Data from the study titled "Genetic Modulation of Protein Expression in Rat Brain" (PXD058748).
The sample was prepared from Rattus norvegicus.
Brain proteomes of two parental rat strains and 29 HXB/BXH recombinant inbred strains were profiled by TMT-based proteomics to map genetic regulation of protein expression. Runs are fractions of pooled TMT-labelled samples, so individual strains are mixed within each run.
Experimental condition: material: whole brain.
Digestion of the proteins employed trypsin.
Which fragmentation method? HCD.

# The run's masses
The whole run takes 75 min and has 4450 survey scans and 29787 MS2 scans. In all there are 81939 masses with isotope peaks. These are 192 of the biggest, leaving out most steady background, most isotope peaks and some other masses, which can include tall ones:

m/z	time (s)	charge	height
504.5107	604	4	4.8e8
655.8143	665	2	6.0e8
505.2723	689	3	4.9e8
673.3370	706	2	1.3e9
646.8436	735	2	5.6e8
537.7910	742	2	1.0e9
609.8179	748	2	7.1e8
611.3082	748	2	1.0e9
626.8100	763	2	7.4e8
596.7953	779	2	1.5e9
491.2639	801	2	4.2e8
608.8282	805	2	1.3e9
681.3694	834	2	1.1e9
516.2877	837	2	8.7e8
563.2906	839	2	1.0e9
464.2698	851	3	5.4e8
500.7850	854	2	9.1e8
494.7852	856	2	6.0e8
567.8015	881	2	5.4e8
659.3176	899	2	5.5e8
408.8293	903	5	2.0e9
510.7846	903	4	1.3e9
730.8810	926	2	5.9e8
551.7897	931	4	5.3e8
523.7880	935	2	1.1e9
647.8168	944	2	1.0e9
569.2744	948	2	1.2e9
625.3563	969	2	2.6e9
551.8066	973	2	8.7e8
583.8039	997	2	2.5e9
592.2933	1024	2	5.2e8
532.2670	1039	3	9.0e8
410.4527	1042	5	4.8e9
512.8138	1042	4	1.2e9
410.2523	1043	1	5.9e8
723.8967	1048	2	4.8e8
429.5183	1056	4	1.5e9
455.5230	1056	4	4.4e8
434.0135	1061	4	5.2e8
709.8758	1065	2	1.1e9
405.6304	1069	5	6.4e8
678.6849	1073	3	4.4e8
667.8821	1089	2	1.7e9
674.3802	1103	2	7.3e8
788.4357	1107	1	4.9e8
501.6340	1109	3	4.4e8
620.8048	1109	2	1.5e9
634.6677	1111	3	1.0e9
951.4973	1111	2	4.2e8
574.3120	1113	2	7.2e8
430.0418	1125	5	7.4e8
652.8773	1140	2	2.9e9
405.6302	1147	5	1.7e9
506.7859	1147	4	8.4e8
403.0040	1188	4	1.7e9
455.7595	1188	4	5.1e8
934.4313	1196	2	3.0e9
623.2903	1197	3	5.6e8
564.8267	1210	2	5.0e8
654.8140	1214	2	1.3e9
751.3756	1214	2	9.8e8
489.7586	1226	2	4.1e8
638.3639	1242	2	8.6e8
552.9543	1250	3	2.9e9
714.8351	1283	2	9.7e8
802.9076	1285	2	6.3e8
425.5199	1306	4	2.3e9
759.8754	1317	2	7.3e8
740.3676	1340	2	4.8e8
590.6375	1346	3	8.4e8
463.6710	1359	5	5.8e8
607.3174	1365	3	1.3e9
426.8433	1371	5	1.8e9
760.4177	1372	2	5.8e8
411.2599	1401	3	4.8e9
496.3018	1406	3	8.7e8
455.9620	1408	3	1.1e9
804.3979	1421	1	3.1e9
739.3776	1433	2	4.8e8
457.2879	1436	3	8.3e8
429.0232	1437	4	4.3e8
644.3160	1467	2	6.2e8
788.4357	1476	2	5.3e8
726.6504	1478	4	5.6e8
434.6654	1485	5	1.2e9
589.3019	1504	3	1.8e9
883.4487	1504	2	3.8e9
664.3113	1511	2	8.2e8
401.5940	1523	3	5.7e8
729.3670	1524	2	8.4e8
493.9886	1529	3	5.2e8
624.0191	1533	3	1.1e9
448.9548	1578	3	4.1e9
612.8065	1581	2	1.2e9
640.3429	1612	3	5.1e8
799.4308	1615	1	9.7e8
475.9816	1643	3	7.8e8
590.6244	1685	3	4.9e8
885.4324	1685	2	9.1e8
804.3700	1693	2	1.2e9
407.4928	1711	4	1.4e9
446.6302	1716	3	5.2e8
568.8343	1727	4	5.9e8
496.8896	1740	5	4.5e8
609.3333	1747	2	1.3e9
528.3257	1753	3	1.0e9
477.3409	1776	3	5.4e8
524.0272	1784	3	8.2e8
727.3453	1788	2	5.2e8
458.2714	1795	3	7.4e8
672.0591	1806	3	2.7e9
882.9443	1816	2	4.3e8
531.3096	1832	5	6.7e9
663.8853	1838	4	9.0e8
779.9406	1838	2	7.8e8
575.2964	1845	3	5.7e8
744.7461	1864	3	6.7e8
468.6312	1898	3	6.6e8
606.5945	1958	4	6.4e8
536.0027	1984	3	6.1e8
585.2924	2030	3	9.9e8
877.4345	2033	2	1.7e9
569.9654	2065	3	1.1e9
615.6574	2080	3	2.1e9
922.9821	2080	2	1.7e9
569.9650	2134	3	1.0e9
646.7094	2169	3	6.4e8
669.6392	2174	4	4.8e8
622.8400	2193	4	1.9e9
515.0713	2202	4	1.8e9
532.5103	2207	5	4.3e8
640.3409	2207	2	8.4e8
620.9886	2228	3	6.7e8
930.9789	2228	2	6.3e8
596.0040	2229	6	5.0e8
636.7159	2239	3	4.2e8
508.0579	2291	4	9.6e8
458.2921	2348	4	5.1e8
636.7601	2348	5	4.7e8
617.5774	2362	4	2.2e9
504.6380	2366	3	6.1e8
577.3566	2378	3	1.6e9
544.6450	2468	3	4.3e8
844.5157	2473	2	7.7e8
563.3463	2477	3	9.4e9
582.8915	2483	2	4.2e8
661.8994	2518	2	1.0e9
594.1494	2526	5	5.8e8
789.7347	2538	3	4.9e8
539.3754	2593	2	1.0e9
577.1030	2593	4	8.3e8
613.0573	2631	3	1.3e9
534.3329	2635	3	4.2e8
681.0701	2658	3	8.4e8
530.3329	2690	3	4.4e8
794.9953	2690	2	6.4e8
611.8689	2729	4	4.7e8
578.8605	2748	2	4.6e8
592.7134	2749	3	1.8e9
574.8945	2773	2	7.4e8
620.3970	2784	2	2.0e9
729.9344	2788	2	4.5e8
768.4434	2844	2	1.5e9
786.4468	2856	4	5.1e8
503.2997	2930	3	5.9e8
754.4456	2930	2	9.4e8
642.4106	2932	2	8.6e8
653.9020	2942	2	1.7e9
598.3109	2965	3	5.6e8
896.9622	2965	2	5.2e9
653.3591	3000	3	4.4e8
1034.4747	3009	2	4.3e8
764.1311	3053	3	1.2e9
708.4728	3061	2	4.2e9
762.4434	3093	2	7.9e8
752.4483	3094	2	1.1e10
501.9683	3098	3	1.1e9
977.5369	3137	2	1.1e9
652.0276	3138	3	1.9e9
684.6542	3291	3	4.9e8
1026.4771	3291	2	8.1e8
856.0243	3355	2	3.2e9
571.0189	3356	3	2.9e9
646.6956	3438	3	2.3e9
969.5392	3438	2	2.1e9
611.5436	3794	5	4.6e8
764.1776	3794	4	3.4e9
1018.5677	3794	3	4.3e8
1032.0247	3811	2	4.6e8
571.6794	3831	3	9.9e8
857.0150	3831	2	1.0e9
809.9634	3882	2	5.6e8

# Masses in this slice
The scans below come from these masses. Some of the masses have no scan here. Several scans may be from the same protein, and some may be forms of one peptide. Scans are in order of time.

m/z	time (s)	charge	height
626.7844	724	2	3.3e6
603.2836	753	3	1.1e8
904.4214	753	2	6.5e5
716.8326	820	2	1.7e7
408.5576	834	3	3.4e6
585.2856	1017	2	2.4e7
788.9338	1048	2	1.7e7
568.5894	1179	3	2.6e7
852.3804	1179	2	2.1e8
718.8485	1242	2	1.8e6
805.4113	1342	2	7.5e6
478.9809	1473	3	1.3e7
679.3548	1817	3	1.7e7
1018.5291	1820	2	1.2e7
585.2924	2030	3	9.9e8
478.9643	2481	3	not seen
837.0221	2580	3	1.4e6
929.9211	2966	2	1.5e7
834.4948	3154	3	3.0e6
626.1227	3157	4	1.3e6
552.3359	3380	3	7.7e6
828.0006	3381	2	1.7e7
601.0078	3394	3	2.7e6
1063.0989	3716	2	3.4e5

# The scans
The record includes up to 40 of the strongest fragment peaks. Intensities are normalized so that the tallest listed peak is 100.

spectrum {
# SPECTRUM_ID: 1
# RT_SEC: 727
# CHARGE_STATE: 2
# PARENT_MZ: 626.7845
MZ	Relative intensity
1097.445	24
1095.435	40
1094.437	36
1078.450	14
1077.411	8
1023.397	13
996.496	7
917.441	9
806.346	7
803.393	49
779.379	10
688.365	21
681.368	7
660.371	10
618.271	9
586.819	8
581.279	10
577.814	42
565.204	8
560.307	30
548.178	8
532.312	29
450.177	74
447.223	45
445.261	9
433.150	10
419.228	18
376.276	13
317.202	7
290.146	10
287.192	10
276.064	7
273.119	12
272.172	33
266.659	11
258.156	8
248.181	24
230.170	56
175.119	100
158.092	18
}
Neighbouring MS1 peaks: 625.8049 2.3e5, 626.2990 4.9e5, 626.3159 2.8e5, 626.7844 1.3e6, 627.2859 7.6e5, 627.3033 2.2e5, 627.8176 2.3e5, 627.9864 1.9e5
Peptide: [TMT6plex]-GC[Carbamidomethyl]IQDC[Carbamidomethyl]DR
Confidence in the match: high, 99%
Matched peaks: 158.092 y1-NH3 | 175.119 y1 | 230.170 cleaved tag | 273.119 y2-NH3 | 276.064 internal DC[Carbamidomethyl] | 287.192 b1 | 290.146 y2 | 419.228 a2 | 433.150 y3-NH3 | 447.223 b2 | 450.177 y3 | 532.312 a3 | 548.178 y4-NH3 | 560.307 b3 | 565.204 y4 | 618.271 precursor-NH3 2+ | 660.371 a4 | 688.365 b4 | 803.393 b5 | 806.346 y6 | 1078.450 b7

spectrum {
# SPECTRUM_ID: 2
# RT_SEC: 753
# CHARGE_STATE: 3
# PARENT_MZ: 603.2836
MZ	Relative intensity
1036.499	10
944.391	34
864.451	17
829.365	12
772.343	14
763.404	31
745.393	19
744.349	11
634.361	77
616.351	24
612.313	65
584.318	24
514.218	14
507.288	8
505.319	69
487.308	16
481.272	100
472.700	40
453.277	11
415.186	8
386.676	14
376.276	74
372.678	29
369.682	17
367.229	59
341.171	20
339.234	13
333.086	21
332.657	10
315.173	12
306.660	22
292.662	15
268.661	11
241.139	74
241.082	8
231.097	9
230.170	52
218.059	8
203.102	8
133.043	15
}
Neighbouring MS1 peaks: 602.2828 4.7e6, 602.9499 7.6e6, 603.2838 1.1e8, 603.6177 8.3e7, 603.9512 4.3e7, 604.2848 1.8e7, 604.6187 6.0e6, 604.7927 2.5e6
Peptide: [TMT6plex]-HNMC[Carbamidomethyl]GDTEEEK[TMT6plex]
Confidence in the match: high, 99%
Matched peaks: 133.043 immonium C(cam) | 203.102 internal TE-CO | 218.059 internal C[Carbamidomethyl]G | 230.170 cleaved tag | 231.097 internal TE | 241.139 b2 2+ | 306.660 b3 2+ | 333.086 internal C[Carbamidomethyl]GD | 339.234 a1 | 367.229 b1 | 376.276 y1 | 386.676 b4 2+ | 415.186 b5 2+ | 453.277 a2 | 472.700 b6 2+ | 481.272 b2 | 487.308 y2-H2O | 505.319 y2 | 514.218 b7-H2O 2+ | 584.318 a3 | 612.313 b3 | 616.351 y3-H2O | 634.361 y3 | 744.349 a4 | 745.393 y4-H2O | 763.404 y4 | 772.343 b4 | 829.365 b5 | 864.451 y5 | 944.391 b6 | 1036.499 y7

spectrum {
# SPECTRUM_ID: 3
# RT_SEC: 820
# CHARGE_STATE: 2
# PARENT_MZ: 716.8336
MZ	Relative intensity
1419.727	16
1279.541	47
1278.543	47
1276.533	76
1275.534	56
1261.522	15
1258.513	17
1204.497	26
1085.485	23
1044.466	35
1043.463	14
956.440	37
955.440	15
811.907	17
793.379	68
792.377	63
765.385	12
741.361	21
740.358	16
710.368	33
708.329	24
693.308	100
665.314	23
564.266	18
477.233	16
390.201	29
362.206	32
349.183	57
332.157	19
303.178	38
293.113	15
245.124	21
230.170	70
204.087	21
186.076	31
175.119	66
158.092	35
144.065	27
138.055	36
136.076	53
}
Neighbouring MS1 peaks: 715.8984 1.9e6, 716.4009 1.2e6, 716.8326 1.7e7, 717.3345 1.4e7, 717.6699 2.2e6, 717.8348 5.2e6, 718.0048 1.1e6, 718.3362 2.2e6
Peptide: [TMT6plex]-C[Carbamidomethyl]SSEVYESSR
Confidence in the match: high, 99%
Matched peaks: 136.076 immonium Y | 158.092 y1-NH3 | 175.119 y1 | 230.170 cleaved tag | 245.124 y2-NH3 | 293.113 internal YE | 332.157 y3-NH3 | 349.183 y3 | 362.206 a1 | 390.201 b1 | 477.233 b2 | 564.266 b3 | 665.314 a4 | 693.308 b4 | 740.358 y6 | 792.377 b5 | 955.440 b6 | 956.440 y8 | 1043.463 y9

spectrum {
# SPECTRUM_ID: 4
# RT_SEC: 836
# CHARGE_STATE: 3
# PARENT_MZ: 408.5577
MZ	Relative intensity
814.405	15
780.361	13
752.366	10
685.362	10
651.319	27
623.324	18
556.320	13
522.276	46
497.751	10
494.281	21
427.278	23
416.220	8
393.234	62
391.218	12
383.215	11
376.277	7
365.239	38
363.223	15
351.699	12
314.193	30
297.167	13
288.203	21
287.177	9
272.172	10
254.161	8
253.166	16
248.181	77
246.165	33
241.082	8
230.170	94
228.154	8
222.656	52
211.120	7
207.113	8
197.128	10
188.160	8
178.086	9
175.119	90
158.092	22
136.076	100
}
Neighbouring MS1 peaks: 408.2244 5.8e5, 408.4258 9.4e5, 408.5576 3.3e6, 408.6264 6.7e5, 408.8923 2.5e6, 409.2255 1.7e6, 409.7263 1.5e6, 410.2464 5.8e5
Peptide: [TMT6plex]-YEEEIRR
Confidence in the match: high, 99%
Matched peaks: 136.076 immonium Y | 158.092 y1-NH3 | 175.119 y1 | 222.656 y3 2+ | 230.170 cleaved tag | 287.177 y4 2+ | 314.193 y2-NH3 | 351.699 y5 2+ | 365.239 a1 | 393.234 b1 | 416.220 y6 2+ | 427.278 y3-NH3 | 494.281 a2 | 522.276 b2 | 556.320 y4-NH3 | 623.324 a3 | 651.319 b3 | 685.362 y5-NH3 | 752.366 a4 | 780.361 b4 | 814.405 y6-NH3

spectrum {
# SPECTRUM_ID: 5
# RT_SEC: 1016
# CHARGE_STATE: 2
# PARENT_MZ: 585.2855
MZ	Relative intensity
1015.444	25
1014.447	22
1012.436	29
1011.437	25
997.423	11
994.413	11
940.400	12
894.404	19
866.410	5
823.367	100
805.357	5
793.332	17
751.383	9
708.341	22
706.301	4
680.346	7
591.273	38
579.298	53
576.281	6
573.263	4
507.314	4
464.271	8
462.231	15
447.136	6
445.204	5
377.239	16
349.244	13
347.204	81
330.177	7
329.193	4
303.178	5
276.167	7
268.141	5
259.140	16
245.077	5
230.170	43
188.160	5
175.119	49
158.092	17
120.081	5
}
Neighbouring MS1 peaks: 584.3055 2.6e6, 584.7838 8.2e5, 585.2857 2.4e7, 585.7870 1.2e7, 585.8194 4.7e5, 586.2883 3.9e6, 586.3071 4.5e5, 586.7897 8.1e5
Peptide: [TMT6plex]-FSDEDATR
Confidence in the match: high, 99%
Matched peaks: 120.081 immonium F | 158.092 y1-NH3 | 175.119 y1 | 230.170 cleaved tag | 245.077 internal DE | 259.140 y2-NH3 | 276.167 y2 | 329.193 y3-H2O | 330.177 y3-NH3 | 347.204 y3 | 349.244 a1 | 377.239 b1 | 445.204 y4-NH3 | 447.136 internal SDED | 462.231 y4 | 464.271 b2 | 573.263 y5-H2O | 576.281 precursor-H2O 2+ | 579.298 b3 | 591.273 y5 | 680.346 a4 | 706.301 y6 | 708.341 b4 | 793.332 y7 | 805.357 b5-H2O | 823.367 b5 | 866.410 a6 | 894.404 b6

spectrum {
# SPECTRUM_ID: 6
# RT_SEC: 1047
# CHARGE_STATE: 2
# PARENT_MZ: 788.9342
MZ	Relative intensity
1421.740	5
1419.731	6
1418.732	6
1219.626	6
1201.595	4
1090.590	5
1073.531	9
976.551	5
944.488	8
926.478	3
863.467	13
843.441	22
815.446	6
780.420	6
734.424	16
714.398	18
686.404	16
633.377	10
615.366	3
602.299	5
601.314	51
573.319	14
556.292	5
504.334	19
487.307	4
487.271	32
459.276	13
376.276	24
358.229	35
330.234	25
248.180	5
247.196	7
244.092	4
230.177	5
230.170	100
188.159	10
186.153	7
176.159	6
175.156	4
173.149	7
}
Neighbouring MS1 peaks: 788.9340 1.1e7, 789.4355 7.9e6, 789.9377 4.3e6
Peptide: [TMT6plex]-QENIETEQK[TMT6plex]
Confidence in the match: high, 99%
Matched peaks: 230.170 cleaved tag | 244.092 internal EN | 330.234 a1 | 358.229 b1 | 376.276 y1 | 459.276 a2 | 487.271 b2 | 487.307 y2-NH3 | 504.334 y2 | 573.319 a3 | 601.314 b3 | 615.366 y3-H2O | 633.377 y3 | 686.404 a4 | 714.398 b4 | 734.424 y4 | 780.420 precursor-NH3 2+ | 815.446 a5 | 843.441 b5 | 863.467 y5 | 926.478 b6-H2O | 944.488 b6 | 976.551 y6 | 1073.531 b7 | 1090.590 y7 | 1201.595 b8 | 1219.626 y8

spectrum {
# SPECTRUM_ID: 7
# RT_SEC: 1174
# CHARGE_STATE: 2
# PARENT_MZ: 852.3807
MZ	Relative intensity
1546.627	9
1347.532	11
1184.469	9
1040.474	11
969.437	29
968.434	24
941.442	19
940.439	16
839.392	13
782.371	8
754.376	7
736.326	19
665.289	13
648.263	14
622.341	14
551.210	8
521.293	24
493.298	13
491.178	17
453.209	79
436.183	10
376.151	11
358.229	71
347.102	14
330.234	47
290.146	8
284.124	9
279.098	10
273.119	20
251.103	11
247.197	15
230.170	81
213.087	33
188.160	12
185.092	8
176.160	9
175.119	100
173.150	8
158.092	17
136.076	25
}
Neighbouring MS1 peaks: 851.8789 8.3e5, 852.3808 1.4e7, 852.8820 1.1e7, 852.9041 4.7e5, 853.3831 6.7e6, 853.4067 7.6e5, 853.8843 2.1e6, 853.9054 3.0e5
Peptide: [TMT6plex]-QYTC[Carbamidomethyl]GEAPDYDR
Confidence in the match: high, 99%
Matched peaks: 136.076 immonium Y | 158.092 y1-NH3 | 175.119 y1 | 185.092 internal PD-CO | 213.087 internal PD | 230.170 cleaved tag | 251.103 internal DY-CO | 273.119 y2-NH3 | 279.098 internal DY | 284.124 internal APD | 290.146 y2 | 330.234 a1 | 347.102 internal C[Carbamidomethyl]GE | 358.229 b1 | 376.151 internal PDY | 436.183 y3-NH3 | 453.209 y3 | 491.178 internal PDYD | 493.298 a2 | 521.293 b2 | 551.210 y4-NH3 | 622.341 b3 | 648.263 y5-NH3 | 665.289 y5 | 736.326 y6 | 754.376 a4 | 782.371 b4 | 839.392 b5 | 940.439 a6 | 941.442 a6 isotope | 968.434 b6 | 969.437 b6 isotope

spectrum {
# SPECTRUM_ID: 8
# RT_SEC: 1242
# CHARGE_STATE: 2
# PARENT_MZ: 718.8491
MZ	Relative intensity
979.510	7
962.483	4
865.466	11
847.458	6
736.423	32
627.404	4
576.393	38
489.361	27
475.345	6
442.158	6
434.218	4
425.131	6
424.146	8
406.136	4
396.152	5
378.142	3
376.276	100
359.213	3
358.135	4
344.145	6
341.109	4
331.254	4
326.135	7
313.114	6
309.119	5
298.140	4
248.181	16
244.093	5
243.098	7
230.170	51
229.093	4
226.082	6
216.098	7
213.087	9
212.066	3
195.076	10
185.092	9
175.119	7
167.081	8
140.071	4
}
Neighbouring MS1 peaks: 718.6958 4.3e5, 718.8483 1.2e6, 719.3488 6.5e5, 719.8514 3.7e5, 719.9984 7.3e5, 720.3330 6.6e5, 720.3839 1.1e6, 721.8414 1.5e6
Peptide: [Acetyl]-AETNNEC[Carbamidomethyl]SIK[TMT6plex]
Confidence in the match: high, 99%
Matched peaks: 216.098 internal TN | 226.082 internal NE-H2O | 229.093 internal NN | 230.170 cleaved tag | 243.098 b2 | 244.093 internal NE | 326.135 b3-H2O | 344.145 b3 | 358.135 internal NNE | 376.276 y1 | 489.361 y2 | 576.393 y3 | 736.423 y4 | 847.458 y5-H2O | 865.466 y5 | 962.483 y6-NH3 | 979.510 y6

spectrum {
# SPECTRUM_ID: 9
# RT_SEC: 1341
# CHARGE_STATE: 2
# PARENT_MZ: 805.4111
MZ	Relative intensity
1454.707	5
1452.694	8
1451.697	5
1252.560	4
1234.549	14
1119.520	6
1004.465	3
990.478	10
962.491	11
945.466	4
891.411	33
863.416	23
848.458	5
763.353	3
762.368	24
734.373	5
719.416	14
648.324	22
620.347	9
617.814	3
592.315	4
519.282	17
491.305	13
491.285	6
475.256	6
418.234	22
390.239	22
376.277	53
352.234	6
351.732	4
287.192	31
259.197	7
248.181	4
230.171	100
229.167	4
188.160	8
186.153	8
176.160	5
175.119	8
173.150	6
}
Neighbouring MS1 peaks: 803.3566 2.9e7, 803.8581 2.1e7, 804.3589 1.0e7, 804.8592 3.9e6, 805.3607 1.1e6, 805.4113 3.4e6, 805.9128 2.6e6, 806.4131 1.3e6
Peptide: [TMT6plex]-GMTENEVEDK[TMT6plex]
Confidence in the match: high, 99%
Matched peaks: 230.171 cleaved tag | 259.197 a1 | 287.192 b1 | 376.277 y1 | 390.239 a2 | 418.234 b2 | 491.285 a3 | 491.305 y2 | 519.282 b3 | 620.347 y3 | 648.324 b4 | 719.416 y4 | 734.373 a5 | 762.368 b5 | 848.458 y5 | 863.416 a6 | 891.411 b6 | 945.466 y6-NH3 | 990.478 b7 | 1119.520 b8 | 1234.549 b9

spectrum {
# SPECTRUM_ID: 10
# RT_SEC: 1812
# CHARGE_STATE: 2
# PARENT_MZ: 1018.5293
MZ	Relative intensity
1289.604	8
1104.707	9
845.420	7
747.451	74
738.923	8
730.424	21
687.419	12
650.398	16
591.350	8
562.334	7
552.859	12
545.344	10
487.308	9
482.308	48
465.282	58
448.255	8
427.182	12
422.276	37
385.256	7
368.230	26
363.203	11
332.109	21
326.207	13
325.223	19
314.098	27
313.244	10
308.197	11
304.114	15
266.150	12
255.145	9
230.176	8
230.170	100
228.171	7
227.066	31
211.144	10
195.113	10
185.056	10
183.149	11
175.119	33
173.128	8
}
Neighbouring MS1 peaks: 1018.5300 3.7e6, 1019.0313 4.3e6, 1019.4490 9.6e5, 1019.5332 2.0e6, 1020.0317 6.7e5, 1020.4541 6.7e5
Peptide: [Acetyl]-SDSLDNEEK[TMT6plex]PPAPPLR
Confidence in the match: high, 99%
Matched peaks: 175.119 y1 | 183.149 internal PL-CO | 195.113 internal PP | 211.144 internal PL | 227.066 b2-H2O | 230.170 cleaved tag | 266.150 internal PPA | 304.114 a3 | 308.197 internal PPL | 314.098 b3-H2O | 332.109 b3 | 363.203 internal PPAP | 368.230 y3-NH3 | 385.256 y3 | 427.182 b4-H2O | 465.282 y4-NH3 | 482.308 y4 | 487.308 internal EK[TMT6plex] | 552.859 y8 2+ | 650.398 y6 | 730.424 y7-NH3 | 738.923 y11 2+ | 747.451 y7 | 1104.707 y8 | 1289.604 b9

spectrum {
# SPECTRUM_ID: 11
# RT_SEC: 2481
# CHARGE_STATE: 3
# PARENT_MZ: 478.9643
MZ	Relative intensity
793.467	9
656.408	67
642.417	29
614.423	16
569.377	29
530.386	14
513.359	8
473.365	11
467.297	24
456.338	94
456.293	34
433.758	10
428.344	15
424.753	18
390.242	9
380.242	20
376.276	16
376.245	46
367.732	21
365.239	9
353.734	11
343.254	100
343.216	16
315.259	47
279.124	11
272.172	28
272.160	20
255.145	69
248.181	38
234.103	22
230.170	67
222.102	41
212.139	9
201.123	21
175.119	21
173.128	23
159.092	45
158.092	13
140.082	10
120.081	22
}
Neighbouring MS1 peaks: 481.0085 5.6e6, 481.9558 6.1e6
Peptide: [TMT6plex]-IIWHSLALPR
Confidence in the match: high, 99%
Matched peaks: 158.092 y1-NH3 | 159.092 immonium W | 173.128 internal SL-CO | 175.119 y1 | 201.123 internal SL | 230.170 cleaved tag | 255.145 y2-NH3 | 272.160 internal SLA | 272.172 y2 | 315.259 a1 | 343.254 b1 | 390.242 b4 2+ | 424.753 b5-H2O 2+ | 428.344 a2 | 433.758 b5 2+ | 456.293 y4 | 456.338 b2 | 569.377 y5 | 614.423 a3 | 642.417 b3 | 656.408 y6 | 793.467 y7

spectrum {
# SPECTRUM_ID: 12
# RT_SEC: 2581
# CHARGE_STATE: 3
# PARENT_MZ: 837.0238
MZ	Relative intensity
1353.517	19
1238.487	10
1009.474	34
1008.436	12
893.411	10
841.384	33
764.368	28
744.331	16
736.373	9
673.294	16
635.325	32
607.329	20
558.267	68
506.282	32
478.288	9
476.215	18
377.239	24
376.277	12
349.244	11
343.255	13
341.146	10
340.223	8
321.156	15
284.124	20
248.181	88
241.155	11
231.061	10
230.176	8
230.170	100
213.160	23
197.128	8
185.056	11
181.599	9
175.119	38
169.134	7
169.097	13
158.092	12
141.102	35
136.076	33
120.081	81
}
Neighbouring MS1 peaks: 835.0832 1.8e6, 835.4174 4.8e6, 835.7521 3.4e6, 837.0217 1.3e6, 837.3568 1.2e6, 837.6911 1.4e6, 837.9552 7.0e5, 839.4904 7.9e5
Peptide: [TMT6plex]-FEEEEDDDDFPAPADGYYR
Confidence in the match: high, 99%
Matched peaks: 120.081 immonium F | 136.076 immonium Y | 141.102 internal PA-CO | 158.092 y1-NH3 | 169.097 internal PA | 175.119 y1 | 230.170 cleaved tag | 231.061 internal DD | 284.124 internal PAD | 321.156 y2-NH3 | 341.146 internal PADG | 349.244 a1 | 377.239 b1 | 478.288 a2 | 506.282 b2 | 558.267 y4 | 607.329 a3 | 635.325 b3 | 673.294 y5 | 736.373 a4 | 744.331 y6 | 764.368 b4 | 841.384 y7 | 893.411 b5 | 1008.436 b6 | 1009.474 y9 | 1238.487 b8 | 1353.517 b9

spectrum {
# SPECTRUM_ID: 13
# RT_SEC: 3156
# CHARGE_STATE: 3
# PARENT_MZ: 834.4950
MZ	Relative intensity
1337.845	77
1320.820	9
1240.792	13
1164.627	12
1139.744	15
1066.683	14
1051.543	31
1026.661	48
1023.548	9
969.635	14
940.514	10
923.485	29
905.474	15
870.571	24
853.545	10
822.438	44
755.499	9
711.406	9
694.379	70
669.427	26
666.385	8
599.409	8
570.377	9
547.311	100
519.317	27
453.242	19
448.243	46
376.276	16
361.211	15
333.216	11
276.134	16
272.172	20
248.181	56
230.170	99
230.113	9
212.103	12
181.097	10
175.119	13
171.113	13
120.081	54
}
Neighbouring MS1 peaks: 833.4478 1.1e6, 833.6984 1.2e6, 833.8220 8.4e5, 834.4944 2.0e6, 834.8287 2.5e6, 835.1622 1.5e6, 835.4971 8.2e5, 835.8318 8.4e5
Peptide: [TMT6plex]-MSVFQTQLPTLGVGALK[TMT6plex]PR
Confidence in the match: high, 99%
Matched peaks: 120.081 immonium F | 171.113 internal LG | 175.119 y1 | 212.103 internal QT-H2O | 230.113 internal QT | 230.170 cleaved tag | 272.172 y2 | 276.134 internal FQ | 333.216 a1 | 361.211 b1 | 448.243 b2 | 519.317 a3 | 547.311 b3 | 570.377 y9 2+ | 599.409 internal GALK[TMT6plex] | 666.385 a4 | 669.427 y11 2+ | 694.379 b4 | 822.438 b5 | 853.545 y6-NH3 | 870.571 y6 | 905.474 b6-H2O | 923.485 b6 | 969.635 y7 | 1023.548 a7 | 1026.661 y8 | 1051.543 b7 | 1139.744 y9 | 1164.627 b8 | 1240.792 y10 | 1320.820 y11-NH3 | 1337.845 y11

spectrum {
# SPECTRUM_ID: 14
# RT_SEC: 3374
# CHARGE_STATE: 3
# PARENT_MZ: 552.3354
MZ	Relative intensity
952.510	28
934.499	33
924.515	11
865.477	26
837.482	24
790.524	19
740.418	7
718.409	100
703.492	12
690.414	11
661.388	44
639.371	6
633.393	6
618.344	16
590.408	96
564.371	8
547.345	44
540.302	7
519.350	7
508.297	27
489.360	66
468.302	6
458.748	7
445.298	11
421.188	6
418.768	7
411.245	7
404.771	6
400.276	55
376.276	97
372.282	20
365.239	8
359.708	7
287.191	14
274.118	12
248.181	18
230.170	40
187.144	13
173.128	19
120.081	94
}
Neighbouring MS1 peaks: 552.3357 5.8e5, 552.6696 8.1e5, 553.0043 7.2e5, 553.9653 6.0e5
Peptide: [TMT6plex]-GIFNGFSITLK[TMT6plex]
Confidence in the match: high, 99%
Matched peaks: 120.081 immonium F | 230.170 cleaved tag | 287.191 b1 | 372.282 a2 | 376.276 y1 | 400.276 b2 | 489.360 y2 | 519.350 a3 | 547.345 b3 | 590.408 y3 | 633.393 a4 | 661.388 b4 | 690.414 a5 | 703.492 y4 | 718.409 b5 | 790.524 y5 | 837.482 a6 | 865.477 b6 | 924.515 a7 | 934.499 b7-H2O | 952.510 b7

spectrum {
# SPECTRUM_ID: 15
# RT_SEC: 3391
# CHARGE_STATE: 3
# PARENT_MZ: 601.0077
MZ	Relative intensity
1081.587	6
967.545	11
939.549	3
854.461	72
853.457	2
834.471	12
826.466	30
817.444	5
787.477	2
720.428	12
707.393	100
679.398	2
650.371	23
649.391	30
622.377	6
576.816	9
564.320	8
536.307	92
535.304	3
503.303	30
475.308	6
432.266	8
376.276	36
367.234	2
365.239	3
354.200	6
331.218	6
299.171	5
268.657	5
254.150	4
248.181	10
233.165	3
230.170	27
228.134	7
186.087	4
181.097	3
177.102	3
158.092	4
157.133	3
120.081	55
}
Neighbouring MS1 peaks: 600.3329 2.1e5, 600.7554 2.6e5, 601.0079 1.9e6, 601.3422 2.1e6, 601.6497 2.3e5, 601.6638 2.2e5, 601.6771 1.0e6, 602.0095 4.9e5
Peptide: [TMT6plex]-TTAFGFLNALC[Carbamidomethyl]K[TMT6plex]
Confidence in the match: high, 99%
Matched peaks: 120.081 immonium F | 158.092 internal NA-CO | 186.087 internal NA | 228.134 internal LN | 230.170 cleaved tag | 268.657 y2 2+ | 299.171 internal LNA | 331.218 b1 | 376.276 y1 | 432.266 b2 | 475.308 a3 | 503.303 b3 | 536.307 y2 | 622.377 a4 | 649.391 y3 | 650.371 b4 | 679.398 a5 | 707.393 b5 | 720.428 y4 | 817.444 y5-NH3 | 826.466 a6 | 834.471 y5 | 854.461 b6 | 939.549 a7 | 967.545 b7 | 1081.587 b8

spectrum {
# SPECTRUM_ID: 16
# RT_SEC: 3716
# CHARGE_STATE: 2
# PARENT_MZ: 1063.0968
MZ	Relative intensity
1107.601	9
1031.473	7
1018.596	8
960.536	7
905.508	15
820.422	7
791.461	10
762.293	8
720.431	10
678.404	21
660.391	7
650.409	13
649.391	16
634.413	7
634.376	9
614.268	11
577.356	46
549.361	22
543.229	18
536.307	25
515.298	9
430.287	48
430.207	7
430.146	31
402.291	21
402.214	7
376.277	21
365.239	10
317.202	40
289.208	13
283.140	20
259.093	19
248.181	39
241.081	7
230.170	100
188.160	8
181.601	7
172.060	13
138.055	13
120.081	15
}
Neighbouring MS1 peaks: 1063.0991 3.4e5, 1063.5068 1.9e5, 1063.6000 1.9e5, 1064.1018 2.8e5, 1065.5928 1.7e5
Peptide: [TMT6plex]-SLFTPGQFINAALC[Carbamidomethyl]K[TMT6plex]
Confidence in the match: high, 99%
Matched peaks: 120.081 immonium F | 230.170 cleaved tag | 283.140 internal PGQ | 289.208 a1 | 317.202 b1 | 376.277 y1 | 402.291 a2 | 430.207 internal PGQF | 430.287 b2 | 536.307 y2 | 549.361 a3 | 577.356 b3 | 649.391 y3 | 650.409 a4 | 660.391 b4-H2O | 678.404 b4 | 720.431 y4 | 791.461 y5 | 905.508 y6 | 960.536 b7 | 1018.596 y7 | 1107.601 b8

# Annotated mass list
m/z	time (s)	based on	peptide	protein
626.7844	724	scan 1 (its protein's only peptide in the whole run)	[TMT6plex]-GC[Carbamidomethyl]IQDC[Carbamidomethyl]DR	Spag1 (rests on one peptide)
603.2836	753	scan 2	[TMT6plex]-HNMC[Carbamidomethyl]GDTEEEK[TMT6plex]	Gstm5
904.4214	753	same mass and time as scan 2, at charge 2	[TMT6plex]-HNMC[Carbamidomethyl]GDTEEEK[TMT6plex]	Gstm5
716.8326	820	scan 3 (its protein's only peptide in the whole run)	[TMT6plex]-C[Carbamidomethyl]SSEVYESSR	Cpne4 (rests on one peptide)
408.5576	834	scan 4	[TMT6plex]-YEEEIRR	Kif5a
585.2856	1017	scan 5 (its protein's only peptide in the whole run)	[TMT6plex]-FSDEDATR	Dcamkl1 (rests on one peptide)
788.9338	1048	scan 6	[TMT6plex]-QENIETEQK[TMT6plex]	Kif5a
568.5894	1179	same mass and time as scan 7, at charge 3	[TMT6plex]-QYTC[Carbamidomethyl]GEAPDYDR	Gstm5
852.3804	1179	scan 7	[TMT6plex]-QYTC[Carbamidomethyl]GEAPDYDR	Gstm5
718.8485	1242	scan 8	[Acetyl]-AETNNEC[Carbamidomethyl]SIK[TMT6plex]	Kif5a
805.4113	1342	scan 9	[TMT6plex]-GMTENEVEDK[TMT6plex]	Cul2
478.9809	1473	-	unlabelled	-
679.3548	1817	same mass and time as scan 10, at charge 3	[Acetyl]-SDSLDNEEK[TMT6plex]PPAPPLR	Pak3
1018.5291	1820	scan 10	[Acetyl]-SDSLDNEEK[TMT6plex]PPAPPLR	Pak3
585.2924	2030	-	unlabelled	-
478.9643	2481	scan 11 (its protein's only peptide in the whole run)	[TMT6plex]-IIWHSLALPR	Bbs5 (rests on one peptide)
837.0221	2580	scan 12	[TMT6plex]-FEEEEDDDDFPAPADGYYR	Sv2a
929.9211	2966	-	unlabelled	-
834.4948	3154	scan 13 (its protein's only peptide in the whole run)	[TMT6plex]-MSVFQTQLPTLGVGALK[TMT6plex]PR	Sec24a (rests on one peptide)
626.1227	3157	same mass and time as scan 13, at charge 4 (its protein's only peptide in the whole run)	[TMT6plex]-MSVFQTQLPTLGVGALK[TMT6plex]PR	Sec24a (rests on one peptide)
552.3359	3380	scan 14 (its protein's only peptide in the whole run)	[TMT6plex]-GIFNGFSITLK[TMT6plex]	Slc25a3 (rests on one peptide)
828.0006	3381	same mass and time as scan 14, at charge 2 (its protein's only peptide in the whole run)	[TMT6plex]-GIFNGFSITLK[TMT6plex]	Slc25a3 (rests on one peptide)
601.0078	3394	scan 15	[TMT6plex]-TTAFGFLNALC[Carbamidomethyl]K[TMT6plex]	Sv2a
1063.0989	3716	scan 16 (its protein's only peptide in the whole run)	[TMT6plex]-SLFTPGQFINAALC[Carbamidomethyl]K[TMT6plex]	Nup160 (rests on one peptide)

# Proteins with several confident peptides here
- Scans 2 and 7: 2 peptides of Glutathione S-transferase Mu 5 (Gstm5, Q9Z1B2). These scans cover residues 36-47 and 88-98 of its 225 residues.
- Scans 4, 6 and 8: 3 peptides of Kinesin heavy chain isoform 5A (Kif5a, Q6QLM7). These scans cover residues 2-11, 215-223 and 417-423 of its 1027 residues.
- Scans 12 and 15: 2 peptides of Synaptic vesicle glycoprotein 2A (Sv2a, Q02563). These scans cover residues 49-67 and 683-694 of its 742 residues.